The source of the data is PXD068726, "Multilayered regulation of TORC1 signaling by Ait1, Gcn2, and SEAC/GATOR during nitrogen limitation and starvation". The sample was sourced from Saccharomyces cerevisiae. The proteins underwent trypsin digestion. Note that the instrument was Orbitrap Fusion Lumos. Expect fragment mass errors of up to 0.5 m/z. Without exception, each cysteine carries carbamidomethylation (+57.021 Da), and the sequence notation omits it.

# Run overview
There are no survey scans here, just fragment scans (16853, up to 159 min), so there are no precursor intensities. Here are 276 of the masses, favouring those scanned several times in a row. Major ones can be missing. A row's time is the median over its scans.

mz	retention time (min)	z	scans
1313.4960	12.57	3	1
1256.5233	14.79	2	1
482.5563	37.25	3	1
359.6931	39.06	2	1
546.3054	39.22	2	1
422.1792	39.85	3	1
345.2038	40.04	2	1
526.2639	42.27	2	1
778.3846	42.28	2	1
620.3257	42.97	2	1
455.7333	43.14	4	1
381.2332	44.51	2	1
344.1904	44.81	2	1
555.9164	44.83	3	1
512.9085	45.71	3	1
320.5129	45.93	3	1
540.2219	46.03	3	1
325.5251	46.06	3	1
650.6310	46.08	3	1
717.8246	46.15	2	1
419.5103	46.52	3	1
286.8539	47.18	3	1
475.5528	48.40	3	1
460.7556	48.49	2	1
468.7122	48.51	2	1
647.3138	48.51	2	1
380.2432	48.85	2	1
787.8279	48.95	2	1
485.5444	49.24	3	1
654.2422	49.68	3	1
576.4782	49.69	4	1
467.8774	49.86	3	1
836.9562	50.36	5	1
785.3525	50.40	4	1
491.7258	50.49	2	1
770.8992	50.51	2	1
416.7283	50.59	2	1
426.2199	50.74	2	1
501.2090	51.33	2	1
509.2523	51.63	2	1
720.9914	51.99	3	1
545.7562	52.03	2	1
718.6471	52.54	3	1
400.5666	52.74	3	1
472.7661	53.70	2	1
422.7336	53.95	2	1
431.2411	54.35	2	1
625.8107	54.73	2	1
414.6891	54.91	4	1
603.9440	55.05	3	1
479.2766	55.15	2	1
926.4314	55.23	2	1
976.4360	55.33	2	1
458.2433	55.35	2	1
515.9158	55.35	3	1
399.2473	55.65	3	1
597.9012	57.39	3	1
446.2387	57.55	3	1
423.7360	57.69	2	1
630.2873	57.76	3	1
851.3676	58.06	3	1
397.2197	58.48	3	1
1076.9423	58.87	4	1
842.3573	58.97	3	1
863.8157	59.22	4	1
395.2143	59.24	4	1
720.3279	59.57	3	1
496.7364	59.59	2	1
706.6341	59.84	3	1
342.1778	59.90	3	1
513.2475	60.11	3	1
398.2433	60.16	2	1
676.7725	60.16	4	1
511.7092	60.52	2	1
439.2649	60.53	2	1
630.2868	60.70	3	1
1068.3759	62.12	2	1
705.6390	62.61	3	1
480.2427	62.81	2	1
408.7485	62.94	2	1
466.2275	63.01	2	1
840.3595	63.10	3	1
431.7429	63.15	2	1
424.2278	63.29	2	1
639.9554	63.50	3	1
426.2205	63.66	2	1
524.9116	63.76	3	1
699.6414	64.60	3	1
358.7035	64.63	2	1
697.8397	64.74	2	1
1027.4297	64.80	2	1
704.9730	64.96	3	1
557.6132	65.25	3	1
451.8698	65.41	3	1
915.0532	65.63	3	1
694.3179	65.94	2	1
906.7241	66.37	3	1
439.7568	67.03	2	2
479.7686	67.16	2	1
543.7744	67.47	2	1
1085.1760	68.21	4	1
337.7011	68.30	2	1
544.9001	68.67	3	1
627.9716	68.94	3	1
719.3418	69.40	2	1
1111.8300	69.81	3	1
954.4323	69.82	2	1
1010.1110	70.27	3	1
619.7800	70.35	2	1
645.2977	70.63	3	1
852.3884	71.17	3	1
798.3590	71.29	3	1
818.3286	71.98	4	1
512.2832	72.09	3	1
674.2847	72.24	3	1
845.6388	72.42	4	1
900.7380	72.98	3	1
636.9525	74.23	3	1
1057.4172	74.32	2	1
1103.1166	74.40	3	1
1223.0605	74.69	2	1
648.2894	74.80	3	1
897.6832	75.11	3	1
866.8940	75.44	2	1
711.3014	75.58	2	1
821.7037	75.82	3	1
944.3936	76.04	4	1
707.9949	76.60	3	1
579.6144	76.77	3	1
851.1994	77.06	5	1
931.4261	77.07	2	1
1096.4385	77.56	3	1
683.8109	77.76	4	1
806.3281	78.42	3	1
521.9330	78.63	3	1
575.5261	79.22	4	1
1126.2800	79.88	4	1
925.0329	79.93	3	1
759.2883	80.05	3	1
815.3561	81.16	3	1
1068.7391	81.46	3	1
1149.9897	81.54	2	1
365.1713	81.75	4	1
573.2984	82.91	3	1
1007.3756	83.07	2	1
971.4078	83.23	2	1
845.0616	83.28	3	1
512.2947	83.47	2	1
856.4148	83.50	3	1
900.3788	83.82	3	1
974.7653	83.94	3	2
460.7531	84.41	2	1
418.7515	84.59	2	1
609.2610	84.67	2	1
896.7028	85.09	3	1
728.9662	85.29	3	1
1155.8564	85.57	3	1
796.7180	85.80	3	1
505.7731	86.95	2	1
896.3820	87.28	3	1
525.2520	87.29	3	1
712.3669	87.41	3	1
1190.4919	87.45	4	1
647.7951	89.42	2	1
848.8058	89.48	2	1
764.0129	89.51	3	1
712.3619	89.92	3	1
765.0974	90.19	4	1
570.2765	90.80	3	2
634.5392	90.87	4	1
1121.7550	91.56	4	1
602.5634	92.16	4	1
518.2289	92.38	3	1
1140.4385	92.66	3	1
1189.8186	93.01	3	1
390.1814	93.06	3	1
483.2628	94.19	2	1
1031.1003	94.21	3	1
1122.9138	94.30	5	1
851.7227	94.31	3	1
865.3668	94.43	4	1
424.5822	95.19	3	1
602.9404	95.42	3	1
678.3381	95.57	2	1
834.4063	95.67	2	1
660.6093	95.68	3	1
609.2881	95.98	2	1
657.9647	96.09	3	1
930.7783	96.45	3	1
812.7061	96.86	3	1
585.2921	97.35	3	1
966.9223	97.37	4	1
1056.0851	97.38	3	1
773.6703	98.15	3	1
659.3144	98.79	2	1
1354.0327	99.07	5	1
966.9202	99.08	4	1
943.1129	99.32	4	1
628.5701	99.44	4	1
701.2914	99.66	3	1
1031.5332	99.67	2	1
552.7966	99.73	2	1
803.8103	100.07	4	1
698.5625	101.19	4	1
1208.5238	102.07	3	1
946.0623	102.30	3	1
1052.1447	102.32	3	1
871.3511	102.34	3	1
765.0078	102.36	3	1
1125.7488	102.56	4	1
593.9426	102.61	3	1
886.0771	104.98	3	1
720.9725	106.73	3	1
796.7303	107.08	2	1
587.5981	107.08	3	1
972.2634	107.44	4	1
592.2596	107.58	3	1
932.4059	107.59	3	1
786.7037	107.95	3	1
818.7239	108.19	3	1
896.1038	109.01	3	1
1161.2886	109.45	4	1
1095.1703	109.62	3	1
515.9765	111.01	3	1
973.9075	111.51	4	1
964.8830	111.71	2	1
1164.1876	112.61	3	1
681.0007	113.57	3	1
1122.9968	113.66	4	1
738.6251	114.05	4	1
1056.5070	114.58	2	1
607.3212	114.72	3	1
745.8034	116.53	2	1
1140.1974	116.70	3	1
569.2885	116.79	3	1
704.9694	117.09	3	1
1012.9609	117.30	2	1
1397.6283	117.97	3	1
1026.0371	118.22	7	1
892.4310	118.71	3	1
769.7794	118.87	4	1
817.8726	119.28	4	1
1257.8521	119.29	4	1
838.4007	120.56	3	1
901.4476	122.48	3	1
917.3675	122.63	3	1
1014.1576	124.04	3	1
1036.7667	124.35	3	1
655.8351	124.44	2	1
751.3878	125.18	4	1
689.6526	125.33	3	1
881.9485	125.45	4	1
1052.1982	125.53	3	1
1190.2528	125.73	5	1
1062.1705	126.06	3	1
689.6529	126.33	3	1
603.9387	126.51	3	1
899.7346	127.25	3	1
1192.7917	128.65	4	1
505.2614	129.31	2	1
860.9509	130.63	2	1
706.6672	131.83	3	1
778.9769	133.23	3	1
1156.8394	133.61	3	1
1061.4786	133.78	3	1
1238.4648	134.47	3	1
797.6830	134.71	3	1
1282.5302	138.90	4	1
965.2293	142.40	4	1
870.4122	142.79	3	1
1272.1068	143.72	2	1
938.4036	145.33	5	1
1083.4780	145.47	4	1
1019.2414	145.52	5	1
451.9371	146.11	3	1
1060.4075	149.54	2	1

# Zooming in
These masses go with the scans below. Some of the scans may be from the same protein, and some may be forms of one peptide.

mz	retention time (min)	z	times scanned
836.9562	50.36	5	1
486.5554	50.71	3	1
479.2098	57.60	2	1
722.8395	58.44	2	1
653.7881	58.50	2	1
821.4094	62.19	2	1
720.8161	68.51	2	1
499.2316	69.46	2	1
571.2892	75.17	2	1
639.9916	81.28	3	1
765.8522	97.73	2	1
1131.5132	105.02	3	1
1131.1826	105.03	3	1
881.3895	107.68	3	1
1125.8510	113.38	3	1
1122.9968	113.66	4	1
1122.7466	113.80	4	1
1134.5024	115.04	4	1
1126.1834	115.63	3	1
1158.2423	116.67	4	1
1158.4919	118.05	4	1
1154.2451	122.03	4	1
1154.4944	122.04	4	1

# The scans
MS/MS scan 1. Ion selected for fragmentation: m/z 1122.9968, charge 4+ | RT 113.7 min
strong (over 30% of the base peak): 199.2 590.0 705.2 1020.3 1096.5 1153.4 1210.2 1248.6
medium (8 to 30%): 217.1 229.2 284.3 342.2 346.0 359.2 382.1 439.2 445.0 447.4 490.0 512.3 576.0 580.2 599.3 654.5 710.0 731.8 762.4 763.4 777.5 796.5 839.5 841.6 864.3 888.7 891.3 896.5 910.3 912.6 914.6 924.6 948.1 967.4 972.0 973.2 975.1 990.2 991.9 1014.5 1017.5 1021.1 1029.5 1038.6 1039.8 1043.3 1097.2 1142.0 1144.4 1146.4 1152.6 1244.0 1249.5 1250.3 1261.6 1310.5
Fragment matches: y5 (576.0), y6 +E (705.2), y7 +G (762.4), y8 +E (891.3), y9 +V (990.2), y11 +EE (1248.6), y16²⁺ (888.7), y9-NH3 (973.2), b11-NH3 (1153.4), a2 or b4²⁺ (199.2), y21-H3PO4²⁺ or b11-H2O (1152.6), y11 isotope (1249.5)
Rank 1: IIGINNTESIDEDDDDDVLLDDS(+79.97)DNNTAKEEVEGEEGSRK at M+1 (60%); IIGINNTESIDEDDDDDVLLDDSDNNT(+79.97)AKEEVEGEEGSRK at M+1 (20%)
Positional isomers that this scan does not fully resolve.
From: Pre-rRNA-processing protein PNO1 (PNO1, Q99216), if the peptide is right

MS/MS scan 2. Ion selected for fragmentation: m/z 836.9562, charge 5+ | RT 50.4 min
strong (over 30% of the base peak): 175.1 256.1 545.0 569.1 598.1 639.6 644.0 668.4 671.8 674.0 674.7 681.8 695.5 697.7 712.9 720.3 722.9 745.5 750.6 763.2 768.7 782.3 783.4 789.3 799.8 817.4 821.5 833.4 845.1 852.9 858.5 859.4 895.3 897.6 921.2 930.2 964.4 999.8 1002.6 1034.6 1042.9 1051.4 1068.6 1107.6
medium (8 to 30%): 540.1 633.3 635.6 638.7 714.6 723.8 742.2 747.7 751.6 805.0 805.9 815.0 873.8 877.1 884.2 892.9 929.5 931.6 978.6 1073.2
Fragment matches: y5 (633.3), y6 +S (720.3), y7 +I (833.4), y9 +SN (1034.6), y18²⁺ (1068.6), y18³⁺ (712.9), y21³⁺ +S(+79.97)DD (845.1), b7 (763.2), b10²⁺ +TTN (540.1), y8-H2O (929.5), b26-H3PO4³⁺ (978.6), y1 or b2 (175.1), parent-H3PO4⁵⁺ (817.4)
Rank 1: SSVSHHQTTNDTSQHS(+79.97)DDDSNDRRENDSNISETVER at M+1 (25%); SSVSHHQTTNDTS(+79.97)QHSDDDSNDRRENDSNISETVER at M+1 (15%); SS(+79.97)VSHHQTTNDTSQHSDDDSNDRRENDSNISETVER at M+1 (10%); SSVSHHQTTNDT(+79.97)SQHSDDDSNDRRENDSNISETVER at M+1 (10%)
Positional isomers that this scan does not fully resolve.
From: ADP-ribosylation factor guanine nucleotide-exchange factor SEC7 (SEC7, P11075), if the peptide is right

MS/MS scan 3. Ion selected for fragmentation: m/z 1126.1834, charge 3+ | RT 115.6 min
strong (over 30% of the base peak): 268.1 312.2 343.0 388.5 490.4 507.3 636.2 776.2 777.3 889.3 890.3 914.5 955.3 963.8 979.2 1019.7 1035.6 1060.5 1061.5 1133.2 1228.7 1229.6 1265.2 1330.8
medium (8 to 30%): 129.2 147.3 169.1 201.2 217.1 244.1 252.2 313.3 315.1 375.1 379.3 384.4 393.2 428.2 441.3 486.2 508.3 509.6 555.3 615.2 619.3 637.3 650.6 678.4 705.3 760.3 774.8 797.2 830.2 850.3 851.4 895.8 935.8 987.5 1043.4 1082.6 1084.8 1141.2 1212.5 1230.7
Fragment matches: y1 +K (147.3), y3 +MD (393.2), y4 +N (507.3), y7 +TLE (850.3), y8 +L (963.8), y9 +P (1060.5), y11 +PA (1228.7), b2 +NH (252.2), b8 (987.5), y1-H2O (129.2), y2-H2O (244.1), b6-H3PO4 (705.3), b10-NH3 (1212.5), b24-H3PO4²⁺ (1265.2), y3-H2O or y6²⁺ (375.1), y11²⁺ or b10²⁺ (615.2), b5-NH3 or y5-NH3 (619.3), y5 or b5 (636.2)
Rank 1: NHQQQS(+79.97)AIELSEASENAETPAPLTLENMDK at M+1 (90%); NHQQQS(+79.97)AIELSEASENAETPAPLTLEN(+0.98)MDK (5%)
The extra dalton could be deamidation or an isotope peak.
From: ADP-ribosylation factor guanine nucleotide-exchange factor SEC7 (SEC7, P11075)

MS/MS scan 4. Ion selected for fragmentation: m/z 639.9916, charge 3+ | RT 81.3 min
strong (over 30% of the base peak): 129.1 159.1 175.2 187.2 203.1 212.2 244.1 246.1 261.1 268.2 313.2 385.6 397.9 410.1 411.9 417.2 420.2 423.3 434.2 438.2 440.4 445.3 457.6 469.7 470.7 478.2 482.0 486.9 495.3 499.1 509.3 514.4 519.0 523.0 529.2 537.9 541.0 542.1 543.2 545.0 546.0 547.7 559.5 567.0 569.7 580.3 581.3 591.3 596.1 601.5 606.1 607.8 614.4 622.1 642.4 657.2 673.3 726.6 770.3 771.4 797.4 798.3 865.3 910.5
Fragment matches: y2 +NK (261.1), y3 +H (397.9), y4 +T (499.1), y6 +SS (673.3), y7 +P (770.3), b7 (797.4), b8 +L (910.5), a1 or y1-H2O (129.1), parent-H3PO4³⁺ (607.8)
Rank 1: RLLEEVGLAS(+79.97)PSSTHNK (99%)
From: Protein JSN1 (JSN1, P47135)

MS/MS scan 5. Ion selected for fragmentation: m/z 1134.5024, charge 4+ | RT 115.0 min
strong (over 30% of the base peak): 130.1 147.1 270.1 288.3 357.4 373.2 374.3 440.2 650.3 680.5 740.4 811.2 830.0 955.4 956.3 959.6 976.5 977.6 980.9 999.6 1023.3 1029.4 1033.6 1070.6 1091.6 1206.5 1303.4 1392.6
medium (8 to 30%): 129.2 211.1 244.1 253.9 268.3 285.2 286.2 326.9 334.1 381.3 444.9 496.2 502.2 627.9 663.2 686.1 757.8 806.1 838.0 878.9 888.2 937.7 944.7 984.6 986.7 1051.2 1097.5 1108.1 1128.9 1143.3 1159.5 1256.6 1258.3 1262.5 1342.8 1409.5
Fragment matches: y1 +K (147.1), y3 +NL (374.3), y5 +FE (650.3), y8 +PTQ (976.5), y9 +D (1091.6), y10 +D (1206.5), y12 +DA (1392.6), b3 +SSI (288.3), b17²⁺ (980.9), b19²⁺ +ES(+79.97) (1128.9), y1-H2O (129.2), y23-H3PO4²⁺ (1303.4), b3-H2O (270.1), b5-H2O (502.2), b22-H3PO4²⁺ (1258.3), y24²⁺ or b25-H3PO4²⁺ (1409.5), y8 isotope (977.6)
Rank 1: SSIMTSNDDFKPTYEDEES(+79.97)RSLSSQNIDADDPTQFENLK at M+1 (20%); SSIMTSNDDFKPTYEDEESRS(+79.97)LSSQNIDADDPTQFENLK at M+1 (20%); SSIMTSNDDFKPTYEDEESRSLS(+79.97)SQNIDADDPTQFENLK at M+1 (15%); SSIMTSNDDFKPTYEDEESRSLSS(+79.97)QNIDADDPTQFENLK at M+1 (15%)
Positional isomers that this scan does not fully resolve.
From: ADP-ribosylation factor guanine nucleotide-exchange factor SEC7 (SEC7, P11075), if the peptide is right

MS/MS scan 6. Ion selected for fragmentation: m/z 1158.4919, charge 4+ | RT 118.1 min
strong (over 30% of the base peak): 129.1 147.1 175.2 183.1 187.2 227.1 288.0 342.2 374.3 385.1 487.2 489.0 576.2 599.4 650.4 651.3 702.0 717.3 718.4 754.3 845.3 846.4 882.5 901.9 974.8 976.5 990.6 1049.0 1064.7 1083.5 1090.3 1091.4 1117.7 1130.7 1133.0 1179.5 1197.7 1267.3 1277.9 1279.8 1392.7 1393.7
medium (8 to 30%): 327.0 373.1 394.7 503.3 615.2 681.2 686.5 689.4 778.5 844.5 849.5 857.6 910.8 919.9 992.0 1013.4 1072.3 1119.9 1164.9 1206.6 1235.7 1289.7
Fragment matches: nothing assigned
Rank 1: unidentified

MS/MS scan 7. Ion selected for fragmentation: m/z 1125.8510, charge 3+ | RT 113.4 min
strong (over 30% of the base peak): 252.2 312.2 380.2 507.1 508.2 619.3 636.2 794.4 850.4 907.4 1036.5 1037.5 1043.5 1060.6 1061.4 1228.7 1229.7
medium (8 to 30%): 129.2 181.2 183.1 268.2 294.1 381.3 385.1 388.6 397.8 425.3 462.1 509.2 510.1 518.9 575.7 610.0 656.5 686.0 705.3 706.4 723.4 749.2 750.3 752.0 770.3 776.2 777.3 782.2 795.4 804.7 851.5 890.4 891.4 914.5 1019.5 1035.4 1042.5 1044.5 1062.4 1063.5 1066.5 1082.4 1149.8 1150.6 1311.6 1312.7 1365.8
Fragment matches: y4 (507.1), y6 +LE (749.2), y7 +T (850.4), y9 +PL (1060.6), y11 +PA (1228.7), b2 +NH (252.2), b3 +Q (380.2), b4 +Q (508.2), b6 +QS (723.4), b7 +A (794.4), b7²⁺ (397.8), b8 +I (907.4), b9 +E (1036.5), b9²⁺ (518.9), y1-H2O (129.2), y9-H2O (1042.5), y9-NH3 (1043.5), y12-H3PO4 (1311.6), y12-H3PO4²⁺ (656.5), b7-H2O (776.2), b8-NH3 (890.4), b9-NH3 (1019.5), b5-NH3 or b11²⁺ (619.3), y5 or b5 (636.2), b6-H2O or y12²⁺ (705.3), b7 isotope (795.4), y7 isotope (851.5), b8-NH3 isotope (891.4), b9 isotope (1037.5), y9-NH3 isotope (1044.5), y9 isotope (1061.4)
Rank 1: NHQQQSAIELSEASENAET(+79.97)PAPLTLENMDK (70%); NHQQQSAIELS(+79.97)EASENAETPAPLTLENMDK (20%); NHQQQSAIELSEAS(+79.97)ENAETPAPLTLENMDK (10%)
Positional isomers that this scan does not fully resolve.
From: ADP-ribosylation factor guanine nucleotide-exchange factor SEC7 (SEC7, P11075)

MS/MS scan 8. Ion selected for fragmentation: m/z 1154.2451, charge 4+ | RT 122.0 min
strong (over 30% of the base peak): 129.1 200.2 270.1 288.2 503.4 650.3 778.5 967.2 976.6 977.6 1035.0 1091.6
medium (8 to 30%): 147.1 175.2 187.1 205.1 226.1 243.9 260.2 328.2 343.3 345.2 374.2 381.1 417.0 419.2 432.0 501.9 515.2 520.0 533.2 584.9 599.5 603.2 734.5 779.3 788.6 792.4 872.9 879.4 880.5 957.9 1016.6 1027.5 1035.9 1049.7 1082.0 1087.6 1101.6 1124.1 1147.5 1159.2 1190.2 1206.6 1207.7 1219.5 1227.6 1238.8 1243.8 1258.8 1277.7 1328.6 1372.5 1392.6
Fragment matches: y1 +K (147.1), y2 +L (260.2), y3 +N (374.2), y4 +E (503.4), y5 +F (650.3), y6 +Q (778.5), y7 +T (879.4), y8 +P (976.6), y9 +D (1091.6), y10 +D (1206.6), y11 +A (1277.7), y12 +D (1392.6), y16²⁺ (957.9), y19²⁺ +SLS (1101.6), b2 +SS (175.2), b3 +I (288.2), b4 +M (419.2), y1-H2O (129.1), y22-H3PO4²⁺ (1238.8), b3-H2O (270.1), y8 isotope (977.6)
Rank 1: SSIMTS(+79.97)NDDFKPTYEDEESRSLSS(+79.97)QNIDADDPTQFENLK (5%); SSIMTS(+79.97)NDDFKPTYEDEESRSLS(+79.97)SQNIDADDPTQFENLK (5%); SSIMTS(+79.97)NDDFKPTYEDEESRS(+79.97)LSSQNIDADDPTQFENLK (5%); SSIMTS(+79.97)NDDFKPTYEDEES(+79.97)RSLSSQNIDADDPTQFENLK (5%)
Positional isomers that this scan does not fully resolve.
From: ADP-ribosylation factor guanine nucleotide-exchange factor SEC7 (SEC7, P11075), if the peptide is right

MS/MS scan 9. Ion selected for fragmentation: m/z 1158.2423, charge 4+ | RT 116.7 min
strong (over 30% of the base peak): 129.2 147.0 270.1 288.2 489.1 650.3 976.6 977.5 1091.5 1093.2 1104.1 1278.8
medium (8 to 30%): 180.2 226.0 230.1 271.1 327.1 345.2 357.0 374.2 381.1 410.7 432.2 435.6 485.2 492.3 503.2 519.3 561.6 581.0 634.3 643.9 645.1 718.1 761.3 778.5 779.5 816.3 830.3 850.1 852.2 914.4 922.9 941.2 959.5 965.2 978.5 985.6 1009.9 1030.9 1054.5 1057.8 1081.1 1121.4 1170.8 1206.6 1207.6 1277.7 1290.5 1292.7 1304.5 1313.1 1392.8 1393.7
Fragment matches: y3 +NLK (374.2), y4 +E (503.2), y5 +F (650.3), y6 +Q (778.5), y8 +PT (976.6), y8²⁺ (489.1), y9 +D (1091.5), y10 +D (1206.6), y11 +A (1277.7), y12 +D (1392.8), b3 +SSI (288.2), b8 (852.2), y1-H2O (129.2), y8-NH3 (959.5), y20-H3PO4²⁺ (1170.8), y22-H3PO4²⁺ (1278.8), b3-H2O (270.1), y1 or a2 (147.0), y25³⁺ or b26-H3PO4³⁺ (1009.9), y8 isotope (977.5), y10 isotope (1207.6)
Rank 1: SSIM(+15.99)TSNDDFKPTYEDEESRS(+79.97)LSS(+79.97)QNIDADDPTQFENLK (5%); SSIM(+15.99)TSNDDFKPTYEDEESRSLS(+79.97)S(+79.97)QNIDADDPTQFENLK (5%); SSIM(+15.99)TSNDDFKPTYEDEESRS(+79.97)LS(+79.97)SQNIDADDPTQFENLK (5%); SSIM(+15.99)TSNDDFKPTYEDEES(+79.97)RSLS(+79.97)SQNIDADDPTQFENLK (5%)
Positional isomers that this scan does not fully resolve.
From: ADP-ribosylation factor guanine nucleotide-exchange factor SEC7 (SEC7, P11075), if the peptide is right

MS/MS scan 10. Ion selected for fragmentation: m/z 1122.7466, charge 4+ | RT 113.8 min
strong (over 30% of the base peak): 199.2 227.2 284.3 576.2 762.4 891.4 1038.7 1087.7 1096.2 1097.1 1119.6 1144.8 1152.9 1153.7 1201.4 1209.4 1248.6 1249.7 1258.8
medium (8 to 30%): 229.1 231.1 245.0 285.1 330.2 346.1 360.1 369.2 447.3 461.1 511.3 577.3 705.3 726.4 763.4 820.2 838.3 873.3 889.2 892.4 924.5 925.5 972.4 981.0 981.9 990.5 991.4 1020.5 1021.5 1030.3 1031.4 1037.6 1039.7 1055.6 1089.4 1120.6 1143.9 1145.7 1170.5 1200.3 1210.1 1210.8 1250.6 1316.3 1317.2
Fragment matches: y4 (447.3), y5 +E (576.2), y6 +E (705.3), y7 +G (762.4), y8 +E (891.4), y9 +V (990.5), y10 +E (1119.6), y11 +E (1248.6), y16²⁺ (889.2), y19²⁺ +DS(+79.97)D (1087.7), y20²⁺ +D (1144.8), y21²⁺ +L (1201.4), b2 +II (227.2), b3 +G (284.3), b5 +IN (511.3), b7 +NT (726.4), b10 +ESI (1055.6), b11 +D (1170.5), y19-H3PO4²⁺ (1038.7), y20-H3PO4²⁺ (1096.2), y24-H3PO4²⁺ (1316.3), b9-H2O (924.5), b9-NH3 (925.5), b10-H2O (1037.6), a2 (199.2), y7 isotope (763.4), y8 isotope (892.4), y9 isotope (991.4), y10 isotope (1120.6)
Rank 1: IIGINNTESIDEDDDDDVLLDDS(+79.97)DNNTAKEEVEGEEGSRK (90%); IIGINNTESIDEDDDDDVLLDDSDNNT(+79.97)AKEEVEGEEGSRK (10%)
Positional isomers that this scan does not fully resolve.
From: Pre-rRNA-processing protein PNO1 (PNO1, Q99216)

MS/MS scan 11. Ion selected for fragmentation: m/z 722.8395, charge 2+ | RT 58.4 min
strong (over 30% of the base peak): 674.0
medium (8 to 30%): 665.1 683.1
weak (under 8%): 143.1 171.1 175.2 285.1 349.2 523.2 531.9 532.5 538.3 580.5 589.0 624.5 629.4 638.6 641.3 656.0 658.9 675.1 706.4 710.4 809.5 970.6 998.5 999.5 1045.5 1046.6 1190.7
Fragment matches: y1 +R (175.2), y3 +SS (349.2), y5 +YE (641.3), b2 +VA (171.1), b3 +N (285.1), b5 +PR (538.3), y6-H3PO4 (710.4), y7-H3PO4 (809.5), y8-H2O (1045.5), y8-H2O²⁺ (523.2), y9-H3PO4²⁺ (531.9), y11-NH3²⁺ (665.1), b7-H3PO4 (706.4), b9-H3PO4 (998.5), a2 (143.1), parent-H3PO4²⁺ (674.0), b9-H3PO4 isotope (999.5), y8-H2O isotope (1046.6)
Rank 1: VANPRVS(+79.97)YESSR (98%)
From: ADP-ribosylation factor guanine nucleotide-exchange factor SEC7 (SEC7, P11075)

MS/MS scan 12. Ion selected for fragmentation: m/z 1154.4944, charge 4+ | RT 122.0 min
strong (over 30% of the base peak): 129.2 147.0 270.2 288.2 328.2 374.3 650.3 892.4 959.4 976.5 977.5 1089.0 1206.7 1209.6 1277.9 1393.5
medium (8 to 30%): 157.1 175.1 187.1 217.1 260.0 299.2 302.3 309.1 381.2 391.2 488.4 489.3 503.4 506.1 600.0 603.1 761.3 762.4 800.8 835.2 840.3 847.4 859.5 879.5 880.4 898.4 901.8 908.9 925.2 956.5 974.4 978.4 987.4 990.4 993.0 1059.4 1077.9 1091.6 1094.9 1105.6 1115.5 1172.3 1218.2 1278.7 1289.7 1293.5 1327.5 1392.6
Fragment matches: y3 +NLK (374.3), y4 +E (503.4), y5 +F (650.3), y7 +TQ (879.5), y8 +P (976.5), y9 +D (1091.6), y10 +D (1206.7), y11 +A (1277.9), y12 +D (1392.6), y22²⁺ (1327.5), b2 +SS (175.1), b3 +I (288.2), b19²⁺ (1089.0), y1-H2O (129.2), y16-H3PO4²⁺ (908.9), b2-H2O (157.1), b3-H2O (270.2), b11-NH3 (1209.6), y1 or a2 (147.0), y8 isotope (977.5), y11 isotope (1278.7)
Rank 1: SSIMTSNDDFKPTYEDEESRS(+79.97)LSS(+79.97)QNIDADDPTQFENLK at M+1 (10%); SSIMTSNDDFKPTYEDEESRSLS(+79.97)S(+79.97)QNIDADDPTQFENLK at M+1 (10%); SSIMTSNDDFKPTYEDEES(+79.97)RSLSS(+79.97)QNIDADDPTQFENLK at M+1 (5%); SSIMTSNDDFKPTYEDEESRS(+79.97)LS(+79.97)SQNIDADDPTQFENLK at M+1 (5%)
Positional isomers that this scan does not fully resolve.
From: ADP-ribosylation factor guanine nucleotide-exchange factor SEC7 (SEC7, P11075), if the peptide is right

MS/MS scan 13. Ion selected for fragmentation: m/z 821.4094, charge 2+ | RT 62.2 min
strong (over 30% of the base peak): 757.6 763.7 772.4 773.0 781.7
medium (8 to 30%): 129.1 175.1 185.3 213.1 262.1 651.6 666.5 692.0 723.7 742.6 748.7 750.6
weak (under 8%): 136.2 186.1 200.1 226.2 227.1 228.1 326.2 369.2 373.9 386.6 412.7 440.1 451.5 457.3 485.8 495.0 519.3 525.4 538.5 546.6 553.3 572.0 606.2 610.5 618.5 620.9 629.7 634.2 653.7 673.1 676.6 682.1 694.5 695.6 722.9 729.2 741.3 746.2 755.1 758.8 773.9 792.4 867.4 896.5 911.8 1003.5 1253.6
Fragment matches: y1 +R (175.1), y2 +S (262.1), y4 +QE (519.3), y7²⁺ +S(+79.97)AR (457.3), b2 +VL (213.1), b3 +L (326.2), b4 +N (440.1), b8 (896.5), y9-H3PO4 (1003.5), y12-H3PO4²⁺ (666.5), y13-H3PO4²⁺ (722.9), a2 (185.3), parent-H3PO4²⁺ (772.4)
Rank 1: VLLNTTSS(+79.97)ARQESR (45%); VLLNTTS(+79.97)SARQESR (25%); VLLNT(+79.97)TSSARQESR (15%); VLLNTT(+79.97)SSARQESR (15%)
Positional isomers that this scan does not fully resolve.
From: ADP-ribosylation factor guanine nucleotide-exchange factor SEC7 (SEC7, P11075)

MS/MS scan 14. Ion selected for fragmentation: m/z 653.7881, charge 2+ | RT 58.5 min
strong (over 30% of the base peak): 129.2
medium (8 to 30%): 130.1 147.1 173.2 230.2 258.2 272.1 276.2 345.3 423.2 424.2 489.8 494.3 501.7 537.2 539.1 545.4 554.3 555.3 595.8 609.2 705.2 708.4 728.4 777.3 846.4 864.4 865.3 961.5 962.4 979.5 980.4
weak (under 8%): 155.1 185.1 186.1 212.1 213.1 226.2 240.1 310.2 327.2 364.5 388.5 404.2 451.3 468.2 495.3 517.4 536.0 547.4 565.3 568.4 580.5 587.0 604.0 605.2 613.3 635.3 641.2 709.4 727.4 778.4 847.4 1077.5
Fragment matches: y1 +K (147.1), y2 +E (276.2), y3 +F (423.2), y4 +A (494.3), y5 +D (609.2), y6 +V (708.4), y9 +DSS(+79.97) (1077.5), y9²⁺ (539.1), b2 +TK (230.2), y1-H2O (129.2), y2-H2O (258.2), y7-H3PO4 (777.3), y8-H3PO4 (864.4), y9-H3PO4 (979.5), y10-H3PO4²⁺ (554.3), b2-H2O (212.1), b3-H2O (327.2), a4 (404.2), y4 isotope (495.3), y6 isotope (709.4), y7-H3PO4 isotope (778.4), y8-H3PO4 isotope (865.3), y9-H3PO4 isotope (980.4)
Rank 1: TKDSS(+79.97)VDAFEK (60%); TKDS(+79.97)SVDAFEK (35%)
Positional isomers that this scan does not fully resolve.
From: Eukaryotic translation initiation factor 2 subunit beta (SUI3, P09064)

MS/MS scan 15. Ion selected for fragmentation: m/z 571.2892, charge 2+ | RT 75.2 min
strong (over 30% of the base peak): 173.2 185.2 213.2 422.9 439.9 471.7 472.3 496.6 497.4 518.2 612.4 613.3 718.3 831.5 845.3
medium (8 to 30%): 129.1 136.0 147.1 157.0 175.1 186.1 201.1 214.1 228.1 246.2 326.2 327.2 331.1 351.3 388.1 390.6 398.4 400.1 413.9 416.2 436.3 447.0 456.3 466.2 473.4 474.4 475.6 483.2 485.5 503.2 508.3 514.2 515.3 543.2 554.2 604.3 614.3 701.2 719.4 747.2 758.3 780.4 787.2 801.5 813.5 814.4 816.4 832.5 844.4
Fragment matches: y1 +R (175.1), y2 +A (246.2), y7 (816.4), b2 +VL (213.2), b3 +L (326.2), y1-H2O (157.0), y2-H2O (228.1), y4-NH3 (483.2), y5-H3PO4 (503.2), y6-H3PO4 (604.3), y7-H3PO4 (718.3), y8-H3PO4 (831.5), a2 (185.2), y7-H3PO4 isotope (719.4), y8-H3PO4 isotope (832.5)
Rank 1: VLLNTTSS(+79.97)AR (45%); VLLNTT(+79.97)SSAR (25%); VLLNTTS(+79.97)SAR (25%)
Positional isomers that this scan does not fully resolve.
From: ADP-ribosylation factor guanine nucleotide-exchange factor SEC7 (SEC7, P11075)

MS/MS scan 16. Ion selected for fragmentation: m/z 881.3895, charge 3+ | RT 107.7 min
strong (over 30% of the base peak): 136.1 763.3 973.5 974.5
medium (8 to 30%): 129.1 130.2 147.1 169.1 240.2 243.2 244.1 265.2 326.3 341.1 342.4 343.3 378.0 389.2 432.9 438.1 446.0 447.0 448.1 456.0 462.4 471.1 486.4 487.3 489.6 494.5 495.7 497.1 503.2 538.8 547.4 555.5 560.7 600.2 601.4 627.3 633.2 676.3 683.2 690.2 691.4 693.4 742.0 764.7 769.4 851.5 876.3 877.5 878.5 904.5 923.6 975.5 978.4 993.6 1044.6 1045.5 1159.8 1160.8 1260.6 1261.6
Fragment matches: y3 +PAR (343.3), y4 +Q (471.1), y5 +E (600.2), y6 +Y (763.3), y7 +L (876.3), y8 +P (973.5), y8²⁺ (487.3), y9 +A (1044.6), y11 +TD (1260.6), y13²⁺ +IY (769.4), b6-H3PO4²⁺ (342.4), b12-H3PO4²⁺ (693.4), Imm-Y (136.1), y8 isotope (974.5), y9 isotope (1045.5)
Rank 1: QRS(+79.97)QSNASS(+79.97)IYTDAPLYEQPAR (20%); QRSQS(+79.97)NASS(+79.97)IYTDAPLYEQPAR (20%); QRS(+79.97)QSNAS(+79.97)SIYTDAPLYEQPAR (15%); QRSQS(+79.97)NAS(+79.97)SIYTDAPLYEQPAR (15%)
Positional isomers that this scan does not fully resolve.
From: Protein JSN1 (JSN1, P47135), if the peptide is right

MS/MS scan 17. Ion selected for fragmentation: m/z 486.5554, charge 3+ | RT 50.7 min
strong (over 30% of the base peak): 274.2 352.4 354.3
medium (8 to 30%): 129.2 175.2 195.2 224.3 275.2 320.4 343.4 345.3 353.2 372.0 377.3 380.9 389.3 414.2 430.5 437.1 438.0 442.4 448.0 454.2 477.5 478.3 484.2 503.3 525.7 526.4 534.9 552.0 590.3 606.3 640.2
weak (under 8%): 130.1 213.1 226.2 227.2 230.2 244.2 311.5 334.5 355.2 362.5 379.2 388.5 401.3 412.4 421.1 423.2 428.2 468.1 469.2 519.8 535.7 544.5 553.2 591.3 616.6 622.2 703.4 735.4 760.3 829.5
Fragment matches: y1 +R (175.2), y2 +V (274.2), y3 +D (389.3), y3²⁺ (195.2), y4 +N (503.3), y5 +S (590.3), y6 +L (703.4), y6²⁺ (352.4), b8²⁺ (478.3), y6-H2O²⁺ (343.4), y8-H3PO4²⁺ (430.5), y10-H3PO4²⁺ (552.0), b4-NH3 (484.2), b9-H2O²⁺ (526.4), a2 (230.2), parent-H3PO4³⁺ (454.2), y5 isotope (591.3)
Rank 1: QESRSS(+79.97)LSNDVR (55%); QESRS(+79.97)SLSNDVR (35%); QES(+79.97)RSSLSNDVR (5%)
Positional isomers that this scan does not fully resolve.
From: ADP-ribosylation factor guanine nucleotide-exchange factor SEC7 (SEC7, P11075)

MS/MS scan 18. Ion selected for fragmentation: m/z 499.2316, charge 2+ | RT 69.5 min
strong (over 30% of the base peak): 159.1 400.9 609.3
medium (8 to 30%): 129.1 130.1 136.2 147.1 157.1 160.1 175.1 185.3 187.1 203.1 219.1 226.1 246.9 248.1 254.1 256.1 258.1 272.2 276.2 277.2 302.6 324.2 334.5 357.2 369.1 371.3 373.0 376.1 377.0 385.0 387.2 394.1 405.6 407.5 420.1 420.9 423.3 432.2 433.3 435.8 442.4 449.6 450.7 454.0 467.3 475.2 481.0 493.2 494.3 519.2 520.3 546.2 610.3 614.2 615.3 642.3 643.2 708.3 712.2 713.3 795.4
Fragment matches: y1 +K (147.1), y2 +E (276.2), y3 +F (423.3), y4 +A (494.3), y5 +D (609.3), y6 +V (708.3), y7 +S (795.4), b2 +DS (203.1), y1-H2O (129.1), b3-H2O (272.2), a2 (175.1), y5 isotope (610.3)
Rank 1: DSSVDAFEK (99%)
From: Eukaryotic translation initiation factor 2 subunit beta (SUI3, P09064)

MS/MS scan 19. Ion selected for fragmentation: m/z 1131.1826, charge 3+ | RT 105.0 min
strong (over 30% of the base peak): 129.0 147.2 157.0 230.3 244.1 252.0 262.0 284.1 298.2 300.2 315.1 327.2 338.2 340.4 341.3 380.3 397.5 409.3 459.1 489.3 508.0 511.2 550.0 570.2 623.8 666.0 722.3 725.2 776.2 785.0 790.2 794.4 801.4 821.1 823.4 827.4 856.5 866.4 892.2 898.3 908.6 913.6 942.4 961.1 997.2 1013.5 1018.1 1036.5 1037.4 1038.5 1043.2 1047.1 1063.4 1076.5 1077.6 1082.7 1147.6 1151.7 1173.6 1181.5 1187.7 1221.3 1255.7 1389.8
Fragment matches: y1 +K (147.2), y2 +D (262.0), y3 +M(+15.99) (409.3), y7 (866.4), y9 +PL (1076.5), y10 +A (1147.6), y19²⁺ (1038.5), b2 +NH (252.0), b3 +Q (380.3), b7 (794.4), b9 +IE (1036.5), b9 isotope (1037.4), y9 isotope (1077.6)
Rank 1: NHQQQSAIELS(+79.97)EASENAETPAPLTLENM(+15.99)DK (40%); NHQQQSAIELSEASENAET(+79.97)PAPLTLENM(+15.99)DK (35%); NHQQQSAIELSEAS(+79.97)ENAETPAPLTLENM(+15.99)DK (15%)
Positional isomers that this scan does not fully resolve.
From: ADP-ribosylation factor guanine nucleotide-exchange factor SEC7 (SEC7, P11075)

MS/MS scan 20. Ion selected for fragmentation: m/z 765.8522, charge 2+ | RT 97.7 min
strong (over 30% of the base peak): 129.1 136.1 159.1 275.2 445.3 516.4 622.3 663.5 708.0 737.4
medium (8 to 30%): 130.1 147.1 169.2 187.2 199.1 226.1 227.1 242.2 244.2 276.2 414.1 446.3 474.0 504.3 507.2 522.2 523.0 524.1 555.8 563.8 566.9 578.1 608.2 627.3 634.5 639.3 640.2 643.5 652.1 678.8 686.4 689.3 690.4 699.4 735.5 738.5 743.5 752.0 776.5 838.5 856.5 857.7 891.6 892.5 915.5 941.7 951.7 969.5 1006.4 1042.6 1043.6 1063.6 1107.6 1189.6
Fragment matches: y1 +K (147.1), y2 +K (275.2), y4 +GL (445.3), y5 +A (516.4), y6 +F (663.5), y7 +L (776.5), y8 +D (891.6), y10 +GD (1063.6), b2 +EN (244.2), b6 (640.2), y1-H2O (129.1), y12-H3PO4 (1189.6), b2-H2O (226.1), b5-H2O (507.2), b6-H2O (622.3), y4 isotope (446.3), y8 isotope (892.5)
Rank 1: ENGS(+79.97)GDDLFAGLKK (99%)
From: Eukaryotic translation initiation factor 2 subunit beta (SUI3, P09064)

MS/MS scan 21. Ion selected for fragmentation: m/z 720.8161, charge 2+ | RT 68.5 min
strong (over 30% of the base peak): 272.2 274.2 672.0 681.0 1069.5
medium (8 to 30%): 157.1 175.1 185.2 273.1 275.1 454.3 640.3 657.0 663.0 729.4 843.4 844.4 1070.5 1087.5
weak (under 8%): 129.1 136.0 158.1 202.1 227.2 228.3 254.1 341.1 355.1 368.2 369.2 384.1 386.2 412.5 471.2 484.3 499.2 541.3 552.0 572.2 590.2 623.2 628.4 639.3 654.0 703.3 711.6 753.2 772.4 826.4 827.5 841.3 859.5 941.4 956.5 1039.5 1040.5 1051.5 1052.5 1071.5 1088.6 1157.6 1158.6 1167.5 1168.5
Fragment matches: y1 +R (175.1), y2 +V (274.2), y5 +SND (590.2), y6 +L (703.3), b4 (484.3), b10 (1167.5), y1-H2O (157.1), y7-H3PO4 (772.4), y8-H3PO4 (859.5), b6-H3PO4 (640.3), b7-H3PO4 (753.2), b10-H3PO4 (1069.5), b11-H3PO4 (1168.5), parent-H3PO4²⁺ (672.0), b10-H3PO4 isotope (1070.5)
Rank 1: (-17.03)-QESRSS(+79.97)LSNDVR (50%); (-17.03)-QESRS(+79.97)SLSNDVR (40%)
Positional isomers that this scan does not fully resolve.
From: ADP-ribosylation factor guanine nucleotide-exchange factor SEC7 (SEC7, P11075)

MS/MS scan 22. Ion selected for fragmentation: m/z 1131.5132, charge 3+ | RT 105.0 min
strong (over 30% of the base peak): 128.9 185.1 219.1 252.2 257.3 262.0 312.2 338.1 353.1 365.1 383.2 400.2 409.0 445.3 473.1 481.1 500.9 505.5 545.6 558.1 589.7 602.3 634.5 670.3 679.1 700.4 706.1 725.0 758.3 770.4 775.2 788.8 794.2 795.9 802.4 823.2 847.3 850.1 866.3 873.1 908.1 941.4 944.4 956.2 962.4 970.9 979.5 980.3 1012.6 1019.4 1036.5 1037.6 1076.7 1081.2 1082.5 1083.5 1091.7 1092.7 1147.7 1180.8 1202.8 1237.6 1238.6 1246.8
Fragment matches: y2 +DK (262.0), y3 +M(+15.99) (409.0), y7 (866.3), y8 +L (979.5), y9 +P (1076.7), y10 +A (1147.7), b2 +NH (252.2), b9 (1036.5), b14²⁺ (802.4), b9 isotope (1037.6)
Rank 1: NHQQQSAIELS(+79.97)EASENAETPAPLTLENM(+15.99)DK at M+1 (35%); NHQQQSAIELSEASENAET(+79.97)PAPLTLENM(+15.99)DK at M+1 (30%); NHQQQSAIELSEAS(+79.97)ENAETPAPLTLENM(+15.99)DK at M+1 (10%)
Positional isomers that this scan does not fully resolve.
From: ADP-ribosylation factor guanine nucleotide-exchange factor SEC7 (SEC7, P11075), if the peptide is right

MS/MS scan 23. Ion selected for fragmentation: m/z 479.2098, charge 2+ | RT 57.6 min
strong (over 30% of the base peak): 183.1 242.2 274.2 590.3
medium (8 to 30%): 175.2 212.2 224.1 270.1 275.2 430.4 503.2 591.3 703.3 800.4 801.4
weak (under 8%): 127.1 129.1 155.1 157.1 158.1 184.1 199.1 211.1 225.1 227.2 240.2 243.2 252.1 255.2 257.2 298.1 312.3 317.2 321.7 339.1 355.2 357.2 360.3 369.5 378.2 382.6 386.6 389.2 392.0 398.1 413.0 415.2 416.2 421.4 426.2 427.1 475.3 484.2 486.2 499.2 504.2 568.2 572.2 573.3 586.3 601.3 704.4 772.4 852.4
Fragment matches: y1 +R (175.2), y2 +V (274.2), y3 +D (389.2), y4 +N (503.2), y5 +S (590.3), y6 +L (703.3), b2 +SS(+79.97) (255.2), y2-NH3 (257.2), y4-NH3 (486.2), y5-H2O (572.2), y5-NH3 (573.3), y7-H3PO4 (772.4), y7-H2O (852.4), b3-H3PO4 (270.1), b4-H3PO4 (357.2), b6-H3PO4 (586.3), parent-H3PO4²⁺ (430.4), y4 isotope (504.2), y5 isotope (591.3), y6 isotope (704.4)
Rank 1: SS(+79.97)LSNDVR (80%); S(+79.97)SLSNDVR (15%)
Positional isomers that this scan does not fully resolve.
From: ADP-ribosylation factor guanine nucleotide-exchange factor SEC7 (SEC7, P11075)

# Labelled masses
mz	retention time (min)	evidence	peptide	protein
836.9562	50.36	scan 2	SSVSHHQTTNDTSQHS(+79.97)DDDSNDRRENDSNISETVER at M+1 (only a guess)	SEC7, if the peptide is right
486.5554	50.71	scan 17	QESRSS(+79.97)LSNDVR (site uncertain)	SEC7
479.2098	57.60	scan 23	SS(+79.97)LSNDVR (site uncertain)	SEC7
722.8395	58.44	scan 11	VANPRVS(+79.97)YESSR	SEC7
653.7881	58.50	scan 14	TKDSS(+79.97)VDAFEK (site uncertain)	SUI3
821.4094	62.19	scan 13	VLLNTTSS(+79.97)ARQESR (site uncertain)	SEC7
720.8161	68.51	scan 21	(-17.03)-QESRSS(+79.97)LSNDVR (site uncertain)	SEC7
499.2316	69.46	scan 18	DSSVDAFEK	SUI3
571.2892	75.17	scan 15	VLLNTTSS(+79.97)AR (site uncertain)	SEC7
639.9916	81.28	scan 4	RLLEEVGLAS(+79.97)PSSTHNK	JSN1
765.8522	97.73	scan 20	ENGS(+79.97)GDDLFAGLKK	SUI3
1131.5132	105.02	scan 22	NHQQQSAIELS(+79.97)EASENAETPAPLTLENM(+15.99)DK at M+1 (only a guess)	SEC7, if the peptide is right
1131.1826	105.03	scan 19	NHQQQSAIELS(+79.97)EASENAETPAPLTLENM(+15.99)DK (site uncertain)	SEC7
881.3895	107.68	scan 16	QRS(+79.97)QSNASS(+79.97)IYTDAPLYEQPAR (only a guess)	JSN1, if the peptide is right
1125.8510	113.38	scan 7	NHQQQSAIELSEASENAET(+79.97)PAPLTLENMDK (site uncertain)	SEC7
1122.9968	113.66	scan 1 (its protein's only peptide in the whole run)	IIGINNTESIDEDDDDDVLLDDS(+79.97)DNNTAKEEVEGEEGSRK at M+1 (uncertain)	PNO1, if the peptide is right (rests on one peptide)
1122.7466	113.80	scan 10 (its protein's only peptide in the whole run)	IIGINNTESIDEDDDDDVLLDDS(+79.97)DNNTAKEEVEGEEGSRK (site uncertain)	PNO1 (rests on one peptide)
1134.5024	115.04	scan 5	SSIMTSNDDFKPTYEDEES(+79.97)RSLSSQNIDADDPTQFENLK at M+1 (only a guess)	SEC7, if the peptide is right
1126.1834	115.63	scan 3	NHQQQS(+79.97)AIELSEASENAETPAPLTLENMDK at M+1	SEC7
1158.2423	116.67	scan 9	SSIM(+15.99)TSNDDFKPTYEDEESRS(+79.97)LSS(+79.97)QNIDADDPTQFENLK (only a guess)	SEC7, if the peptide is right
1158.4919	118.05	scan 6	unlabelled	-
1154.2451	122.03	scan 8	SSIMTS(+79.97)NDDFKPTYEDEESRSLSS(+79.97)QNIDADDPTQFENLK (only a guess)	SEC7, if the peptide is right
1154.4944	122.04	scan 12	SSIMTSNDDFKPTYEDEESRS(+79.97)LSS(+79.97)QNIDADDPTQFENLK at M+1 (only a guess)	SEC7, if the peptide is right

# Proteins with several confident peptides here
- Scans 3, 7, 11, 13, 15, 17, 19, 21 and 23: 6 peptides of ADP-ribosylation factor guanine nucleotide-exchange factor SEC7 (SEC7, P11075). These scans cover residues 442-471, 765-786 and 1214-1225 of its 2009 residues. Scans 2, 5, 8, 9, 12 and 22 may belong here too.
- Scans 14, 18 and 20: 3 peptides of Eukaryotic translation initiation factor 2 subunit beta (SUI3, P09064). These scans cover residues 37-50 and 88-98 of its 285 residues.